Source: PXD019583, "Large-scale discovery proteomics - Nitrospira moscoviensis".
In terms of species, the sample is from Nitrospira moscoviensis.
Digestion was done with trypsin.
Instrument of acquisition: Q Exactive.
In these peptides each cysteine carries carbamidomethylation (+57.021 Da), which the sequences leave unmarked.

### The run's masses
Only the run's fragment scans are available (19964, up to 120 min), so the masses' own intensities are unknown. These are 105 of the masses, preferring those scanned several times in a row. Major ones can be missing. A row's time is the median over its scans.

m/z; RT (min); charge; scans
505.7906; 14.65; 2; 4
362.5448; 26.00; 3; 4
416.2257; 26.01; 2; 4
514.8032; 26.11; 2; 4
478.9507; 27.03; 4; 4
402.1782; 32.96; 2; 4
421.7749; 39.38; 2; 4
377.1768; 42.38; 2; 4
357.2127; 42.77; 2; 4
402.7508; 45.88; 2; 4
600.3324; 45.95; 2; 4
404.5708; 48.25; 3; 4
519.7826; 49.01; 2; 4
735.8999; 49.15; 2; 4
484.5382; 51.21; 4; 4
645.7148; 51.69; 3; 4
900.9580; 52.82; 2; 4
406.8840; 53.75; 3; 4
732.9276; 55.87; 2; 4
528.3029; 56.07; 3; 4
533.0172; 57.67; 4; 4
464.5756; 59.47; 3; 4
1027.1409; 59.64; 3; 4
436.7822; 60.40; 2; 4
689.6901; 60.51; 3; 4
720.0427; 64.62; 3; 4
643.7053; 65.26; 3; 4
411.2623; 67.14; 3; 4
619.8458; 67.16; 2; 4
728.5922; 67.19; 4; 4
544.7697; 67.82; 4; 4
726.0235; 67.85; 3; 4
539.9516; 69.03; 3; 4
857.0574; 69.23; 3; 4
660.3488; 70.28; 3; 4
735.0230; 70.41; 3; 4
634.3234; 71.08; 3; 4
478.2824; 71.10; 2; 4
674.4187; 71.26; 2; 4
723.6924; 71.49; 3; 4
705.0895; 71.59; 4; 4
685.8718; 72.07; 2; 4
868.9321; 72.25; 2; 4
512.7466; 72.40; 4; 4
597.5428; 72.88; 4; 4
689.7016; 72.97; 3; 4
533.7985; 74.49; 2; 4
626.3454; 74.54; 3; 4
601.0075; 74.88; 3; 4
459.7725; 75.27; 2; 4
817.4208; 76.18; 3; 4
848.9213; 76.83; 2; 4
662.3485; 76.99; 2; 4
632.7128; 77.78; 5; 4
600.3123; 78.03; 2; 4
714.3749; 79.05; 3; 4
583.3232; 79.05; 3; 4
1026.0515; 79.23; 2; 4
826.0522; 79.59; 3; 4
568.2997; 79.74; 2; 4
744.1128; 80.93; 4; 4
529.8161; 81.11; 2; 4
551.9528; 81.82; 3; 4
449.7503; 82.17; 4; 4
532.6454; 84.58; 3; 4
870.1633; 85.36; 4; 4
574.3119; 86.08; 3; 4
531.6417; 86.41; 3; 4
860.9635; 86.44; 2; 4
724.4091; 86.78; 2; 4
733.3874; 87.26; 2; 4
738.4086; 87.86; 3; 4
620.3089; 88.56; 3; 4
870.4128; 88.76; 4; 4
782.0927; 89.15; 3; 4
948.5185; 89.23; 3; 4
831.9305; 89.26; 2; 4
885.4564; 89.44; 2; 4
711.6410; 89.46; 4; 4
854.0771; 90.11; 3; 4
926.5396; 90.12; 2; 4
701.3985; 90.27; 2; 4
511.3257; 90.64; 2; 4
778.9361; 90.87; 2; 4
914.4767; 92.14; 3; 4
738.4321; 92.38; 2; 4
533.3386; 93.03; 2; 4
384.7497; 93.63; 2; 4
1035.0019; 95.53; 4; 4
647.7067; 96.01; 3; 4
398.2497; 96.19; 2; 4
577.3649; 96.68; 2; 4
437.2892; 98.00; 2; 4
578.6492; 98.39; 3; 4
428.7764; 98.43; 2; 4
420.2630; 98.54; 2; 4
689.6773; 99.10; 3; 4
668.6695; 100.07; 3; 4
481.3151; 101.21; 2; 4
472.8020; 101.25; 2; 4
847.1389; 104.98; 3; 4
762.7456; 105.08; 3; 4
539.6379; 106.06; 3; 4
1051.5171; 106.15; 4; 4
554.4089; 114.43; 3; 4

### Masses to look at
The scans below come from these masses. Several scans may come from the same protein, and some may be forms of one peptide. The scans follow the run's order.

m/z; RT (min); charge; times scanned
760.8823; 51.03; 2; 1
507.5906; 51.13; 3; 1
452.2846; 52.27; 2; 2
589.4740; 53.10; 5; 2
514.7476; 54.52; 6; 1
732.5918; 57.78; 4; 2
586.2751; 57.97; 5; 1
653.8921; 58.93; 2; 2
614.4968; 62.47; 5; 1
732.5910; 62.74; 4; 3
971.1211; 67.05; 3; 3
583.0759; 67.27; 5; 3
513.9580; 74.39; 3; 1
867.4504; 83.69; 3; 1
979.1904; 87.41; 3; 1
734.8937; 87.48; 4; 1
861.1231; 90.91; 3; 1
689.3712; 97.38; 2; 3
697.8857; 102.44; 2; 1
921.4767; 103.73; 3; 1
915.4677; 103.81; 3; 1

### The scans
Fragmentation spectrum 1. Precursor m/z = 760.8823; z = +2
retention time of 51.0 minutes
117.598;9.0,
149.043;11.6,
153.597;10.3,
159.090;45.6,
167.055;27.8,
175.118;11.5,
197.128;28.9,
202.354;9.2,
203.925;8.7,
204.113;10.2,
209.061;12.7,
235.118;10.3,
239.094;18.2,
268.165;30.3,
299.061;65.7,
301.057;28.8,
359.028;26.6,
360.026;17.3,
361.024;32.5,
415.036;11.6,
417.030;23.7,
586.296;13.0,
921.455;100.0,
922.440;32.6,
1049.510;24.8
Ranked matches:
- LTAWQPHTFYTR (prob. 90%)
Peak assignments: 159.090 imm. W | 175.118 y1 | 197.128 b2-H2O | 235.118 int PH | 268.165 b3-H2O | 586.296 y4 | 921.455 y7 | 1049.510 y8

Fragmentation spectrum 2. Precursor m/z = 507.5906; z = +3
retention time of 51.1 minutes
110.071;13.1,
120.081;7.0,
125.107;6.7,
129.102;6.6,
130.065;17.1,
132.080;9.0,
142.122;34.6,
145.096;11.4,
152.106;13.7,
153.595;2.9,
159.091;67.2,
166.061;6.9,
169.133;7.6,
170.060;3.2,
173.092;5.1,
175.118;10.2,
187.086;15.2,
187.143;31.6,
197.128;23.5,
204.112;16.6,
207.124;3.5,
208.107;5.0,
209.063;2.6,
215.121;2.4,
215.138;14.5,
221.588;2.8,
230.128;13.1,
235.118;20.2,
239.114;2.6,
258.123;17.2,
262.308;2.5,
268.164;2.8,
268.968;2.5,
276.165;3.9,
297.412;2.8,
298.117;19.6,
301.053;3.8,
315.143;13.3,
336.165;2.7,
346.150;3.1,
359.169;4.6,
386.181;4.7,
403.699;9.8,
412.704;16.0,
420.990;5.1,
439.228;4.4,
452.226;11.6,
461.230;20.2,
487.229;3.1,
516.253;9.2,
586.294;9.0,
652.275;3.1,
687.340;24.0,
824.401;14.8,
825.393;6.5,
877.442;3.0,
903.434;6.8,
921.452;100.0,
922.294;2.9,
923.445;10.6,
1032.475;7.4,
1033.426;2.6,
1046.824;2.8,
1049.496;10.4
Same neutral mass as scan 1, in a different charge state and at about the same time. Shared peaks include scan 1's y1, y4 and y7.
Ranked matches:
- LTAWQPHTFYTR (prob. 99%)
Peak assignments: 110.071 imm. H | 120.081 imm. F | 145.096 int TA-CO | 159.091 imm. W | 173.092 int TA | 175.118 y1 | 187.143 a2 | 197.128 b2-H2O | 207.124 int PH-CO | 215.138 b2 | 230.128 int AW-CO | 235.118 int PH | 239.114 int HT | 258.123 int AW | 268.164 b3-H2O | 276.165 y2 | 315.143 int WQ | 336.165 int PHT | 359.169 int TAW | 386.181 int AWQ | 403.699 y6-H2O++ | 412.704 y6++ | 439.228 y3 | 452.226 y7-H2O++ | 461.230 y7++ | 487.229 int TAWQ | 516.253 y8-H2O++ | 586.294 y4 | 687.340 y5 | 824.401 y6 | 903.434 y7-H2O | 921.452 y7 | 1032.475 y8-NH3

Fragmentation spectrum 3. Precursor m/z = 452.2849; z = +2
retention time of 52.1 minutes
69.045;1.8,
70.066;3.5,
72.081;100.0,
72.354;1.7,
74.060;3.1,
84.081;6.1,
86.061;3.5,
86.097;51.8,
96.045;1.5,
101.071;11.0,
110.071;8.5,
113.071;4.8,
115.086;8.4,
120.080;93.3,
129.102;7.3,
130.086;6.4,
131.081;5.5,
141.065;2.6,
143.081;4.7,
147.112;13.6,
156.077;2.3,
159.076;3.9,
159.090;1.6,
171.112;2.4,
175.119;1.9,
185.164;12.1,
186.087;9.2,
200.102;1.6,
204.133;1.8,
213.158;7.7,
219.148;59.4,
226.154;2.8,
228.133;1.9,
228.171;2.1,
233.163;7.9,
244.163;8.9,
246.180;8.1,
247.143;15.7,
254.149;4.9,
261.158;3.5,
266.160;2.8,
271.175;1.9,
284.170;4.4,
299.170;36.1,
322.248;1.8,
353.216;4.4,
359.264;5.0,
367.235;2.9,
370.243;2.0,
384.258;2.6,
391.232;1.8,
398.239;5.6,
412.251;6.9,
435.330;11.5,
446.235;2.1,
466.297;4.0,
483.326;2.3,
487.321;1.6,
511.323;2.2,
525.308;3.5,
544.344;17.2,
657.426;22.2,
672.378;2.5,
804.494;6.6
Ranked matches:
- VFLGQLVK (prob. 99%)
Peak assignments: 72.081 imm. V | 84.081 imm. K-NH3 | 86.097 imm. L/I | 101.071 imm. Q | 120.080 imm. F | 129.102 y1-H2O | 130.086 y1-NH3 | 147.112 y1 | 171.112 int LG | 185.164 int LV-CO | 186.087 int GQ | 213.158 int LV | 219.148 a2 | 228.171 y2-H2O | 233.163 int FL-CO | 244.163 y4++ | 246.180 y2 | 247.143 b2 | 261.158 int FL | 299.170 int LGQ | 359.264 y3 | 398.239 int GQLV | 412.251 int LGQL | 446.235 int FLGQ | 487.321 y4 | 544.344 y5 | 657.426 y6 | 804.494 y7

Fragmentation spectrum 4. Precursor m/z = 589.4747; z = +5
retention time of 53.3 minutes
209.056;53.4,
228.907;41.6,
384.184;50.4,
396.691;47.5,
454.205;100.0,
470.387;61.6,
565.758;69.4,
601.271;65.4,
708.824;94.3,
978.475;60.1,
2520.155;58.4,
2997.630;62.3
Ranked matches:
- THTNPLSFM[+15.9949]PSAAGVGSAAAFGHSAEHM[+15.9949]K (prob. 60%)
Peak assignments: 454.205 b4 | 565.758 y10++ | 601.271 y11++ | 708.824 y14++

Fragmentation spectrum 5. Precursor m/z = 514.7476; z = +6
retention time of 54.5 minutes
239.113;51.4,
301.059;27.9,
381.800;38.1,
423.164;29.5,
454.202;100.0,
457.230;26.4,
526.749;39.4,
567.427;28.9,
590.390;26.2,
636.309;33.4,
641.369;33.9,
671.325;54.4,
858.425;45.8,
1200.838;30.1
Ranked matches:
- THTNPLSFM[+15.9949]PSAAGVGSAAAFGHSAEHMKR (prob. 60%)
Peak assignments: 239.113 b2 | 454.202 b4 | 526.749 y9++ | 671.325 y12++ | 858.425 y7

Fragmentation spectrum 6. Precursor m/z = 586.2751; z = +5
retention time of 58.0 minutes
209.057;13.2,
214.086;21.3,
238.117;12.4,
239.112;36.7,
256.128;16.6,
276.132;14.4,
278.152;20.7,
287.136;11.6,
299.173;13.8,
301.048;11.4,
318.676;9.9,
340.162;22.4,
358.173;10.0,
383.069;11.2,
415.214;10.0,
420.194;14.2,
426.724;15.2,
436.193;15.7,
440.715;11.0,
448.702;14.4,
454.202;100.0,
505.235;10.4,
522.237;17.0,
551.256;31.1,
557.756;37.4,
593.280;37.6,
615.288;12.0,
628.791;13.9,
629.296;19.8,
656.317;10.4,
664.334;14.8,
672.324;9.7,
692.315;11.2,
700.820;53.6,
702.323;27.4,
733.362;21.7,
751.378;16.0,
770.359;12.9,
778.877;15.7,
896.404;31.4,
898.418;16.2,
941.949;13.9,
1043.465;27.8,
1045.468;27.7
Ranked matches:
- THTNPLSFM[+15.9949]PSAAGVGSAAAFGHSAEHMK (prob. 99%)
Peak assignments: 238.117 int PSA-H2O | 239.112 b2 | 256.128 int PSA | 276.132 b5++ | 278.152 y2 | 287.136 int SAAG | 299.173 int AAGV | 340.162 b3 | 415.214 y3 | 420.194 y7++ | 436.193 b4-H2O | 440.715 b8-H2O++ | 448.702 y8++ | 454.202 b4 | 522.237 y9++ | 551.256 b5 | 557.756 y10++ | 593.280 y11++ | 615.288 y5 | 628.791 y12++ | 629.296 y12++ iso1 | 664.334 b6 | 672.324 y13++ | 692.315 y14-NH3++ | 700.820 y14++ | 702.323 y6 | 733.362 b7-H2O | 751.378 b7 | 770.359 y16-NH3++ | 778.877 y16++ | 896.404 y8 | 898.418 b19-H2O++ | 941.949 y20++ | 1043.465 y9 | 1045.468 b9

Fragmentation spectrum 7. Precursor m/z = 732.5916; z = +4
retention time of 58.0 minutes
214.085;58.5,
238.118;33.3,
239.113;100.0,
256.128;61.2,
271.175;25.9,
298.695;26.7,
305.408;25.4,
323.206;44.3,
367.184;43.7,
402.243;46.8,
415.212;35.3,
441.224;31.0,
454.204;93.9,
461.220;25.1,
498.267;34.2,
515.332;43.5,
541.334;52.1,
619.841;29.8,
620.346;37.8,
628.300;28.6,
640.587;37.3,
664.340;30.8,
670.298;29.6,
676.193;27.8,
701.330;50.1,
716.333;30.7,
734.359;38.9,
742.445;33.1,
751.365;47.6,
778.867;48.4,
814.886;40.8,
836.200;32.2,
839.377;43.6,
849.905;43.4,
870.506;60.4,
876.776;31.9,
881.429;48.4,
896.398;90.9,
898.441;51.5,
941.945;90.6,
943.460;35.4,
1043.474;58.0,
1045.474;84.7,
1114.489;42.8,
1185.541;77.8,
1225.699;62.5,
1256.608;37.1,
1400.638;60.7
Same neutral mass as scan 6, in a different charge state and at about the same time. The peaks in common include scan 6's b6, b7, b9, y3, y8, y9, y16++ and y20++.
Ranked matches:
- THTNPLSFM[+15.9949]PSAAGVGSAAAFGHSAEHMK (prob. 99%)
Peak assignments: 238.118 int PSA-H2O | 239.113 b2 | 256.128 int PSA | 367.184 b7-H2O++ | 415.212 y3 | 454.204 b4 | 628.300 y20+++ | 664.340 b6 | 751.365 b7 | 778.867 y16++ | 839.377 y7 | 849.905 y18++ | 896.398 y8 | 898.441 b8 | 941.945 y20++ | 1043.474 y9 | 1045.474 b9 | 1185.541 y11 | 1400.638 y14

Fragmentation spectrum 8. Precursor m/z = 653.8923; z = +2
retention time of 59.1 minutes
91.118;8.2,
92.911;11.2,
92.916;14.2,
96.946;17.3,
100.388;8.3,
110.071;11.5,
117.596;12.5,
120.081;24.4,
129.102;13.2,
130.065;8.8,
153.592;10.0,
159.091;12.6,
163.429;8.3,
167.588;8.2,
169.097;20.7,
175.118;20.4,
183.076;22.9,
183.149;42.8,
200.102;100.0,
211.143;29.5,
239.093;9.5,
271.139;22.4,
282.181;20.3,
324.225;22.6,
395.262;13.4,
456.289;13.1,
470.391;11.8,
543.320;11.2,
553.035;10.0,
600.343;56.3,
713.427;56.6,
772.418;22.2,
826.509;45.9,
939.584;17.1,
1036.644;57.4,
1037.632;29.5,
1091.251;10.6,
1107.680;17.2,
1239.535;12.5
Ranked matches:
- AQAPILLGSPALR (prob. 99%)
Peak assignments: 169.097 int AP | 175.118 y1 | 183.076 b2-NH3 | 183.149 int PI-CO | 200.102 b2 | 211.143 int PI | 271.139 b3 | 282.181 int API | 324.225 int PIL | 395.262 int APIL | 456.289 y4 | 543.320 y5 | 600.343 y6 | 713.427 y7 | 826.509 y8 | 939.584 y9 | 1036.644 y10 | 1107.680 y11

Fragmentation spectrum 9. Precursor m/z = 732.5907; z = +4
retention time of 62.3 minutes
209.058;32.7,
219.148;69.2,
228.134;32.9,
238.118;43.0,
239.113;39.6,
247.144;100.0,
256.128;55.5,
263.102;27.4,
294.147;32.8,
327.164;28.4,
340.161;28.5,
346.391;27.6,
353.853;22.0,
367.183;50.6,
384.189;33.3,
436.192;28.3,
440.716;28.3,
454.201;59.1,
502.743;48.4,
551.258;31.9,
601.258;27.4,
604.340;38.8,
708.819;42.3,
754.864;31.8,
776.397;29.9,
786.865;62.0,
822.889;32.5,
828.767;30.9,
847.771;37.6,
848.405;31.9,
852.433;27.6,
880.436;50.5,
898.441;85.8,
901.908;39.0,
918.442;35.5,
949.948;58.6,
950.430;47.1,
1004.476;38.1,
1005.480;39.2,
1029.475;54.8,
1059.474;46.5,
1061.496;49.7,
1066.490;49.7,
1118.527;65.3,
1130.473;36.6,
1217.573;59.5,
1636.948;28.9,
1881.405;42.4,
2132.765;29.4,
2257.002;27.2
The same precursor as scan 7, but 4 min later. A modification may sit on another residue here, which would move the fragments between the two sites. The peaks in common include that scan's b2, b4 and b8.
Ranked matches:
- THTNPLSFMPSAAGVGSAAAFGHSAEHM[+15.9949]K (prob. 90%)
Peak assignments: 228.134 int AGV | 238.118 int PSA-H2O | 239.113 b2 | 256.128 int PSA | 294.147 y2 | 327.164 int PSAA | 340.161 b3 | 367.183 b7-H2O++ | 384.189 int PSAAG | 436.192 b4-H2O | 440.716 b8-H2O++ | 454.201 b4 | 551.258 b5 | 708.819 y14++ | 754.864 y16-CH4SO++ | 786.865 y16++ | 848.405 y8-CH4SO | 880.436 b8-H2O | 898.441 b8 | 949.948 y20++ | 1029.475 b9 | 1059.474 y9
Probably co-isolated: FVVGGPMGDTGLTGR/2 at m/z 732.37, with 247.144 b2 | 604.340 y6 | 1004.476 y10 | 1061.496 y11 | 1118.527 y12

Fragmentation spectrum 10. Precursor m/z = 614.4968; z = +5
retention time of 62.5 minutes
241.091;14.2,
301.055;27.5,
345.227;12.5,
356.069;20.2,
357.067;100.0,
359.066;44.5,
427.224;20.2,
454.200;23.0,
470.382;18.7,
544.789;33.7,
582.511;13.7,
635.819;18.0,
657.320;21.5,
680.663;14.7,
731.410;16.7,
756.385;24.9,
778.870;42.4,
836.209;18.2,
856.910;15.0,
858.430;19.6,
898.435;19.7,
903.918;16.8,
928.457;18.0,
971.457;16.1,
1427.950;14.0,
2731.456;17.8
Ranked matches:
- THTNPLSFMPSAAGVGSAAAFGHSAEHMKR isolated at M+1 (prob. 60%)
Peak assignments: 454.200 b4 | 635.819 y11++ | 778.870 y15++ | 856.910 y17++ | 858.430 y7 | 898.435 b8 | 971.457 y20++

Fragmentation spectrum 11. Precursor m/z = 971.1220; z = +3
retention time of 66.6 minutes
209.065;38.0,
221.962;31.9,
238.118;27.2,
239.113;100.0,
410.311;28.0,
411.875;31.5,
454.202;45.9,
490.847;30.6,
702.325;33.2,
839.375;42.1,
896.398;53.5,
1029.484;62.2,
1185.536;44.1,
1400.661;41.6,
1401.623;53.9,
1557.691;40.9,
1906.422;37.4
Against scan 9, this peptide measures about 15.99 Da lighter. Recurring here: that scan's b2, b4 and b9.
Ranked matches:
- THTNPLSFMPSAAGVGSAAAFGHSAEHMK (prob. 90%)
Peak assignments: 239.113 b2 | 454.202 b4 | 702.325 y6 | 839.375 y7 | 896.398 y8 | 1029.484 b9 | 1185.536 y11 | 1400.661 y14

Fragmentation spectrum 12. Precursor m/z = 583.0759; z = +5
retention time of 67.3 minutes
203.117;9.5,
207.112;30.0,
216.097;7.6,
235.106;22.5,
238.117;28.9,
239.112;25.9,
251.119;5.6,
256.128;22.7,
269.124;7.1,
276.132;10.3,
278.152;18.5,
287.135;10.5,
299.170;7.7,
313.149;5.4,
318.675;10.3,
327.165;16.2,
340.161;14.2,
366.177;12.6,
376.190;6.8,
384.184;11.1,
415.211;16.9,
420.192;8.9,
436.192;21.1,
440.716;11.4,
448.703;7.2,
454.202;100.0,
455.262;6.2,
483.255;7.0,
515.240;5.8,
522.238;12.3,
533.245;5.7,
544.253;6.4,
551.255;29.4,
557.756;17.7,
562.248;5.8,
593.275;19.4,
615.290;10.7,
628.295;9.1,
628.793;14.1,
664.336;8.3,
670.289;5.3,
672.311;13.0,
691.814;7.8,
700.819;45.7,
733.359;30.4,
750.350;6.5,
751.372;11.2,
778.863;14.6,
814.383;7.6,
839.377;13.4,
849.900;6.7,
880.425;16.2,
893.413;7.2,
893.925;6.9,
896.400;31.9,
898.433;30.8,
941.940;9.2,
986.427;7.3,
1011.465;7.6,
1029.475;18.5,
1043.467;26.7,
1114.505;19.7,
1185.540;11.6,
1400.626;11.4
Same neutral mass as scan 11, in a different charge state. The peaks in common include scan 11's b2, b4, b9, y7, y8 and y11.
Ranked matches:
- THTNPLSFMPSAAGVGSAAAFGHSAEHMK (prob. 99%)
Peak assignments: 207.112 int SF-CO | 216.097 int TN | 235.106 int SF | 238.117 int PSA-H2O | 239.112 b2 | 256.128 int PSA | 276.132 b5++ | 278.152 y2 | 287.135 int SAAG | 299.170 int AAGV | 313.149 int TNP | 327.165 int PSAA | 340.161 b3 | 376.190 b7++ | 384.184 int PSAAG | 415.211 y3 | 420.192 y7++ | 436.192 b4-H2O | 440.716 b8-H2O++ | 448.703 y8++ | 454.202 b4 | 483.255 int PSAAGV | 515.240 b9++ | 522.238 y9++ | 533.245 b5-H2O | 544.253 y4 | 551.255 b5 | 557.756 y10++ | 593.275 y11++ | 615.290 y5 | 628.295 y20+++ | 628.793 y12++ | 664.336 b6 | 672.311 y13++ | 691.814 y14-H2O++ | 700.819 y14++ | 733.359 b7-H2O | 750.350 y15++ | 751.372 b7 | 778.863 y16++ | 814.383 y17++ | 839.377 y7 | 849.900 y18++ | 880.425 b8-H2O | 893.413 y19++ | 896.400 y8 | 898.433 b8 | 941.940 y20++ | 1011.465 b9-H2O | 1029.475 b9 | 1043.467 y9 | 1114.505 y10 | 1185.540 y11 | 1400.626 y14

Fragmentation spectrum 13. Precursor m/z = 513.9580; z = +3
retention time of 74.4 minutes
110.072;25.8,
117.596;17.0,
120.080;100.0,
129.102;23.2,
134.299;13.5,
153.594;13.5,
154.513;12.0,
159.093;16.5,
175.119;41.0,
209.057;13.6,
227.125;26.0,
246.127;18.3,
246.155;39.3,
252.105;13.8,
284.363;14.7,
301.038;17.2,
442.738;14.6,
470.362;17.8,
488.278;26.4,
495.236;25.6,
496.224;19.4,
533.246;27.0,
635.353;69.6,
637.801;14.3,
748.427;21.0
Ranked matches:
- GLGHSVQLLFLEAR (prob. 90%)
Peak assignments: 110.072 imm. H | 120.080 imm. F | 175.119 y1 | 246.155 y2 | 488.278 y4 | 635.353 y5 | 748.427 y6

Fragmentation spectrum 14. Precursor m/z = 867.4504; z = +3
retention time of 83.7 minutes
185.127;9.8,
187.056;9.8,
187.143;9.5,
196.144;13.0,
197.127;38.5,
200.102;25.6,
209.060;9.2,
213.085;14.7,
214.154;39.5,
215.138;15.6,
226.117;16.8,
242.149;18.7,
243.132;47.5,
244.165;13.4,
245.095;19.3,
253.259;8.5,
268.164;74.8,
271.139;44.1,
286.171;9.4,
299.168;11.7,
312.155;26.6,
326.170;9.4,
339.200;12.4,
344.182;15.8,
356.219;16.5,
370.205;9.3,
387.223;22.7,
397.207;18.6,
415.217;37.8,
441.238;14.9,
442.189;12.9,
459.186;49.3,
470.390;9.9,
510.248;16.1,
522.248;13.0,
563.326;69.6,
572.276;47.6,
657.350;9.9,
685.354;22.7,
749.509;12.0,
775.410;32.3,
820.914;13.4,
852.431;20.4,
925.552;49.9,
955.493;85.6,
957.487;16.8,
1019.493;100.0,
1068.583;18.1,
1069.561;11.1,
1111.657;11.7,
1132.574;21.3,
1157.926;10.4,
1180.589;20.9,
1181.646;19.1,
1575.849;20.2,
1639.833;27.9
Ranked matches:
- ATLEIAAQVPDVM[+15.9949]IIPM[+15.9949]PDYRPK (prob. 90%)
Peak assignments: 244.165 y2 | 268.164 b3-H2O | 271.139 int AAQ | 286.171 b3 | 299.168 int AQV | 312.155 int VPD | 326.170 int TLE-H2O | 344.182 int TLE | 356.219 int LEI | 370.205 int AAQV | 387.223 a4 | 397.207 b4-H2O | 415.217 b4 | 459.186 int PDVM[+15.9949] | 510.248 y8++ | 563.326 y4 | 572.276 int PDVM[+15.9949]I | 685.354 int PDVM[+15.9949]II | 775.410 y6 | 852.431 y14++ | 955.493 y8-CH4SO | 957.487 y16-NH3++ | 1019.493 y8 | 1068.583 y9-CH4SO | 1132.574 y9 | 1639.833 y14-CH4SO

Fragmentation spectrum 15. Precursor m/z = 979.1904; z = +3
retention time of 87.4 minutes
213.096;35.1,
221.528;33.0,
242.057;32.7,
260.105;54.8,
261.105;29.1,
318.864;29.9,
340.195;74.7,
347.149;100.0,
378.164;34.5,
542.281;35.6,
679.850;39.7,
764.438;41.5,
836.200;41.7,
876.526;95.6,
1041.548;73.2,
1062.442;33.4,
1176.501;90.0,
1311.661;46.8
Ranked matches:
- INQALKDTVGIGIAETGNVSDIAIVHMR (prob. 60%)
Peak assignments: 542.281 y4 | 1041.548 y9 | 1311.661 y12

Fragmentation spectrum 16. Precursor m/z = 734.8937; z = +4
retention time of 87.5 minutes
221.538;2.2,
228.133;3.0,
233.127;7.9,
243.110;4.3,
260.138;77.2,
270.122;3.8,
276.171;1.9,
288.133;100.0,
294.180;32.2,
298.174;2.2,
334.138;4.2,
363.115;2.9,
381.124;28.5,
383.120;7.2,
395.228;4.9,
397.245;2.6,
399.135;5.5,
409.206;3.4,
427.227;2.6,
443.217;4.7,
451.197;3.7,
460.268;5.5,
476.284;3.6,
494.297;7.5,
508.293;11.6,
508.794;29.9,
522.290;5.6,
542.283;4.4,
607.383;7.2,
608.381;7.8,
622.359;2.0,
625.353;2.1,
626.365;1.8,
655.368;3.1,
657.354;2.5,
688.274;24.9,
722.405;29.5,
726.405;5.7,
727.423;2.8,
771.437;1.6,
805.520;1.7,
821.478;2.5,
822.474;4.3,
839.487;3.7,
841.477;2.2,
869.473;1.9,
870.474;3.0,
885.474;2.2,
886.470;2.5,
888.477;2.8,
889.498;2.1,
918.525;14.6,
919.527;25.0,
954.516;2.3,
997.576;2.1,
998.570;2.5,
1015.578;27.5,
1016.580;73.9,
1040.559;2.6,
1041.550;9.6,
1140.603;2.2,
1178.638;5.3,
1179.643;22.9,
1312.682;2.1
Ranked matches:
- INQALKDTVGIGIAETGNVSDIAIVHMR isolated at M+1 (prob. 75%)
- INQALKDTVGIGIAETGN[+0.9840]VSDIAIVHMR (prob. 10%)
Deamidation and a 13C precursor both add about 1 Da.
Peak assignments (top candidate): 228.133 b2 | 427.227 b4 | 443.217 y3 | 542.283 y4 | 655.368 y5 | 726.405 y6 | 839.487 y7 | 954.516 y8 | 1040.559 b10 | 1041.550 y9 | 1140.603 y10

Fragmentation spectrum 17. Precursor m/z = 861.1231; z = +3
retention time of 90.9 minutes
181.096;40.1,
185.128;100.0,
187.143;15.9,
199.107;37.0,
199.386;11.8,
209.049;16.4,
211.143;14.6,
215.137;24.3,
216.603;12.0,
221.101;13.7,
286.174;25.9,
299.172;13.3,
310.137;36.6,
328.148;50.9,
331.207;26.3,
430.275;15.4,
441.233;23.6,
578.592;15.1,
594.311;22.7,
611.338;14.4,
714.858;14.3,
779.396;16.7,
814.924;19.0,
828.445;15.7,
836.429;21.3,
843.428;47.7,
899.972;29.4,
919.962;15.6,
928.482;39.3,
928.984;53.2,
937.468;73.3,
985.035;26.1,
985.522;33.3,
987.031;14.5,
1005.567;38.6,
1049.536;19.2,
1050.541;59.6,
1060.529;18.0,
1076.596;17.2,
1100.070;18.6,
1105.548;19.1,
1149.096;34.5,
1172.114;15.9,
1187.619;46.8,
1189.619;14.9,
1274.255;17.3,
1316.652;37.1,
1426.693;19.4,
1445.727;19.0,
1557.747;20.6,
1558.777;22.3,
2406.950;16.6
Ranked matches:
- AITPTELGIGALQEHLTNYEVGVR (prob. 99%)
Peak assignments: 181.096 int TP-H2O | 185.128 b2 | 187.143 int IT-CO | 199.107 int TP | 215.137 int IT | 286.174 b3 | 299.172 int GIGA | 310.137 int PTE-H2O | 328.148 int PTE | 331.207 y3 | 430.275 y4 | 441.233 int PTEL | 594.311 y10++ | 611.338 int PTELGI | 779.396 y13++ | 814.924 y14++ | 836.429 y7 | 843.428 y15++ | 899.972 y16++ | 919.962 y17-NH3++ | 928.482 y17++ | 928.984 y17++ iso1 | 937.468 y8 | 985.035 y18++ | 1049.536 y19++ | 1050.541 y9 | 1100.070 y20++ | 1187.619 y10 | 1316.652 y11 | 1426.693 y12-H2O

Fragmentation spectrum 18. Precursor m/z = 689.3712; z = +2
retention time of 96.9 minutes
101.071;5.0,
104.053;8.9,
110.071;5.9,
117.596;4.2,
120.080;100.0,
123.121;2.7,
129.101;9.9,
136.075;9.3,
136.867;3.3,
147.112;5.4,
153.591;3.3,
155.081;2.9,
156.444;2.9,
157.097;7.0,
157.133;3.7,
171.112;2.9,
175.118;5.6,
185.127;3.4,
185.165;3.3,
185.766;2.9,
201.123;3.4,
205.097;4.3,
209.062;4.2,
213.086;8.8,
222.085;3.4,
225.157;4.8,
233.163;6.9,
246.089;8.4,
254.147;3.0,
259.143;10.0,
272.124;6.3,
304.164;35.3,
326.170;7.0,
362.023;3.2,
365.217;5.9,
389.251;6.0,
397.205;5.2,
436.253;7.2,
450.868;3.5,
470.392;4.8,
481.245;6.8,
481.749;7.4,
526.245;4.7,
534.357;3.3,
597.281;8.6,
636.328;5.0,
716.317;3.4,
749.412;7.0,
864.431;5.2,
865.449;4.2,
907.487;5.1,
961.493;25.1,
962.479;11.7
Ranked matches:
- VGFLPDIAEAFAK (prob. 99%)
Peak assignments: 120.080 imm. F | 129.101 a2 | 147.112 y1 | 157.097 b2 | 157.133 int IA-CO | 185.127 int IA | 201.123 y2-NH3 | 205.097 int GF | 213.086 int PD | 272.124 int AEA | 304.164 b3 | 326.170 int LPD | 365.217 y3 | 397.205 int PDIA | 436.253 y4 | 481.245 y9++ | 481.749 y9++ iso1 | 526.245 int PDIAE | 597.281 int PDIAEA | 636.328 y6 | 749.412 y7 | 864.431 y8 | 961.493 y9

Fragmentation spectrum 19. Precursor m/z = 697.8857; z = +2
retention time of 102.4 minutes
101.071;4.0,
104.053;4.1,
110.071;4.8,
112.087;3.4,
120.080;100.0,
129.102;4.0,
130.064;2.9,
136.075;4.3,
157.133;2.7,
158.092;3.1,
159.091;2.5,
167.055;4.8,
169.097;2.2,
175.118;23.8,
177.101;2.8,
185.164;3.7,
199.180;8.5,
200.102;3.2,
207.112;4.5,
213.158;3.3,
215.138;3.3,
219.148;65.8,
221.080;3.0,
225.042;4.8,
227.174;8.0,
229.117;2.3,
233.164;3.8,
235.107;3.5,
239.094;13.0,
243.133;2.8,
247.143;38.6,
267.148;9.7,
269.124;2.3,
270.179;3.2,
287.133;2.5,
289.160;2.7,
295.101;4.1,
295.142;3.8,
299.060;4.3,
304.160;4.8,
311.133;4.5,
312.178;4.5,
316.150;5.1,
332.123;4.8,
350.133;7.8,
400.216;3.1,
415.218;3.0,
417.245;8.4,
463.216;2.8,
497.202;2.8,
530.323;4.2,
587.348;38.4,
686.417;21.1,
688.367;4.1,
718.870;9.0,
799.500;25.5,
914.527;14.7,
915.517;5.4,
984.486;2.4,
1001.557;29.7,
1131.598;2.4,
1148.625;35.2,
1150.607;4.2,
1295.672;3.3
Ranked matches:
- VFFSDLVGILER (prob. 99%)
Peak assignments: 112.087 imm. R-NH3 | 120.080 imm. F | 158.092 y1-NH3 | 175.118 y1 | 185.164 int LV-CO | 199.180 int IL-CO | 207.112 int FS-CO | 213.158 int LV | 215.138 int LE-CO | 219.148 a2 | 227.174 int IL | 229.117 int DL | 235.107 int FS | 243.133 int LE | 247.143 b2 | 267.148 int FF-CO | 270.179 int LVG | 287.133 y2-NH3 | 295.142 int FF | 304.160 y2 | 316.150 int SDL | 332.123 int FSD-H2O | 350.133 int FSD | 400.216 y3-NH3 | 415.218 int SDLV | 417.245 y3 | 463.216 int FSDL | 497.202 int FFSD | 530.323 y4 | 587.348 y5 | 686.417 y6 | 799.500 y7 | 914.527 y8 | 1001.557 y9 | 1131.598 y10-NH3 | 1148.625 y10

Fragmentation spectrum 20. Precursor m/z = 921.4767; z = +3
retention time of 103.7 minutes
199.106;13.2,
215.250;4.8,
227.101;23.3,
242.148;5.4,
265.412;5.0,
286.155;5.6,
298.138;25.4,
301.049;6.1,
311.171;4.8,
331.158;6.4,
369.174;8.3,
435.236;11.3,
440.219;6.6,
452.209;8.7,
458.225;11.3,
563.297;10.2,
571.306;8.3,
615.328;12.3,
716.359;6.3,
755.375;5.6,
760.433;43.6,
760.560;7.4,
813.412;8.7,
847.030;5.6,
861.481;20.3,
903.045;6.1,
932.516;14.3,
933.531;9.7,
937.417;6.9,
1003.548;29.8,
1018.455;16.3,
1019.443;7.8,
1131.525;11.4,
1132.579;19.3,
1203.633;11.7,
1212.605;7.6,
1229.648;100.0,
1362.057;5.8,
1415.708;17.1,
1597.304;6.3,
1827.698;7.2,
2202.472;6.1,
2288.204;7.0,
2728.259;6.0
Ranked matches:
- LTDQLGSGMDLVVW[+15.9949]PEAATPFVLER isolated at M+2 (prob. 75%)
- LTDQLGSGM[+15.9949]DLVVWPEAATPFVLER isolated at M+2 (prob. 15%)
Localization is not certain.
Peak assignments (top candidate): 199.106 int TP | 227.101 int PE | 242.148 int QL | 286.155 y2-H2O | 298.138 int PEA | 369.174 int PEAA | 440.219 b4-H2O | 458.225 b4 | 571.306 b5 | 615.328 y11++ | 716.359 y12++ | 760.433 y6 | 861.481 y7 | 932.516 y8 | 1003.548 y9 | 1018.455 b10 | 1131.525 b11 | 1132.579 y10 | 1212.605 b12-H2O | 1229.648 y11

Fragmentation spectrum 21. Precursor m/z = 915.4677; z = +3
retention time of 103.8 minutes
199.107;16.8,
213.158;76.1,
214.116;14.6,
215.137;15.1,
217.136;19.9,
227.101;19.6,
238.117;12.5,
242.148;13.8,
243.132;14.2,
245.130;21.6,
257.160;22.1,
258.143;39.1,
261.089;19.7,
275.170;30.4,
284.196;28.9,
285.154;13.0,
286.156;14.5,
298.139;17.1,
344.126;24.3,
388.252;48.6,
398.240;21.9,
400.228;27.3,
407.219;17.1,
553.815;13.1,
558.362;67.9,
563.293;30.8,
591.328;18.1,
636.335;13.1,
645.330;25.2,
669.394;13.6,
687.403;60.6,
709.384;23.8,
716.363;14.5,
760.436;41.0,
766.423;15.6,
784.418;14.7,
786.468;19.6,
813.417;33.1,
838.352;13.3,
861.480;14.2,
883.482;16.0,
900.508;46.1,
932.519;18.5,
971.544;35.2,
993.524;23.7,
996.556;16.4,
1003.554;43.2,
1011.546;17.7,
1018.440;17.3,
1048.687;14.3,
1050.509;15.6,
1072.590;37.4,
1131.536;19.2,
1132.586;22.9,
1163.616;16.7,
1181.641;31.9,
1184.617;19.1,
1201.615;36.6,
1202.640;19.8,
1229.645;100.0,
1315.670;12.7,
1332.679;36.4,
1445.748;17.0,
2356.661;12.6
Ranked matches:
- LTDQLGSGMDLVVWPEAATPFVLER (prob. 90%)
Peak assignments: 215.137 b2 | 286.156 y2-H2O | 760.436 y6 | 861.480 y7 | 932.519 y8 | 1003.554 y9 | 1018.440 b10 | 1050.509 y19-NH3++ | 1131.536 b11 | 1132.586 y10 | 1229.645 y11

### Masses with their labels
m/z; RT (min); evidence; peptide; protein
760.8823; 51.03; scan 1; LTAWQPHTFYTR; lnt
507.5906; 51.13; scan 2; LTAWQPHTFYTR; lnt
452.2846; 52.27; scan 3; VFLGQLVK; atpH
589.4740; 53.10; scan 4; THTNPLSFM[+15.9949]PSAAGVGSAAAFGHSAEHM[+15.9949]K (uncertain); forD, if the peptide is right
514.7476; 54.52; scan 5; THTNPLSFM[+15.9949]PSAAGVGSAAAFGHSAEHMKR (uncertain); forD, if the peptide is right
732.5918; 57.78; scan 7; THTNPLSFM[+15.9949]PSAAGVGSAAAFGHSAEHMK; forD
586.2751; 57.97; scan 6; THTNPLSFM[+15.9949]PSAAGVGSAAAFGHSAEHMK; forD
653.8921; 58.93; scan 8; AQAPILLGSPALR; lnt
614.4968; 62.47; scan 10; THTNPLSFMPSAAGVGSAAAFGHSAEHMKR isolated at M+1 (uncertain); forD, if the peptide is right
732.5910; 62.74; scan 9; THTNPLSFMPSAAGVGSAAAFGHSAEHM[+15.9949]K; forD
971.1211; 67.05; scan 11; THTNPLSFMPSAAGVGSAAAFGHSAEHMK; forD
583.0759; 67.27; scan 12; THTNPLSFMPSAAGVGSAAAFGHSAEHMK; forD
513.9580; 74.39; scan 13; GLGHSVQLLFLEAR; Uncharacterized protein (A0A0K2G9N9)
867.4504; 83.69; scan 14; ATLEIAAQVPDVM[+15.9949]IIPM[+15.9949]PDYRPK; forD
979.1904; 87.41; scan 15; INQALKDTVGIGIAETGNVSDIAIVHMR (uncertain); TonB-dependent receptor (A0A0K2GAR6), if the peptide is right
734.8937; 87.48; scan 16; INQALKDTVGIGIAETGNVSDIAIVHMR isolated at M+1 (uncertain); TonB-dependent receptor (A0A0K2GAR6)
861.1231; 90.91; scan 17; AITPTELGIGALQEHLTNYEVGVR; TonB-dependent receptor (A0A0K2GAR6)
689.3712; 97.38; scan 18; VGFLPDIAEAFAK; atpH
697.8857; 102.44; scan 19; VFFSDLVGILER; Uncharacterized protein (A0A0K2G9N9)
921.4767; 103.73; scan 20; LTDQLGSGMDLVVW[+15.9949]PEAATPFVLER isolated at M+2 (site uncertain); lnt
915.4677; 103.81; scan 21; LTDQLGSGMDLVVWPEAATPFVLER; lnt

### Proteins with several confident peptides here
- Scans 1, 2, 8, 20 and 21: 3 peptides of Apolipoprotein N-acyltransferase (lnt, A0A0K2GCV3). These scans cover residues 263-287, 302-314 and 489-500 of its 537 residues.
- Scans 3 and 18: 2 peptides of ATP synthase subunit delta (atpH, A0A0K2G789). These scans cover residues 95-102 and 106-118 of its 198 residues.
- Scans 6, 7, 9, 11, 12 and 14: 2 peptides of 2-oxoglutarate:ferredoxin oxidoreductase delta subunit (forD, A0A0K2G932). These scans cover residues 88-110 and 225-253 of its 256 residues. Scans 4, 5 and 10 may belong here too.
- Scans 13 and 19: 2 peptides of Uncharacterized protein (NITMOv2_1240, A0A0K2G9N9). These scans cover residues 67-78 and 81-94 of its 288 residues.
- Scans 16 and 17: 2 peptides of TonB-dependent receptor (NITMOv2_1614, A0A0K2GAR6). These scans cover residues 90-117 and 496-519 of its 715 residues. Scan 15 may belong here too.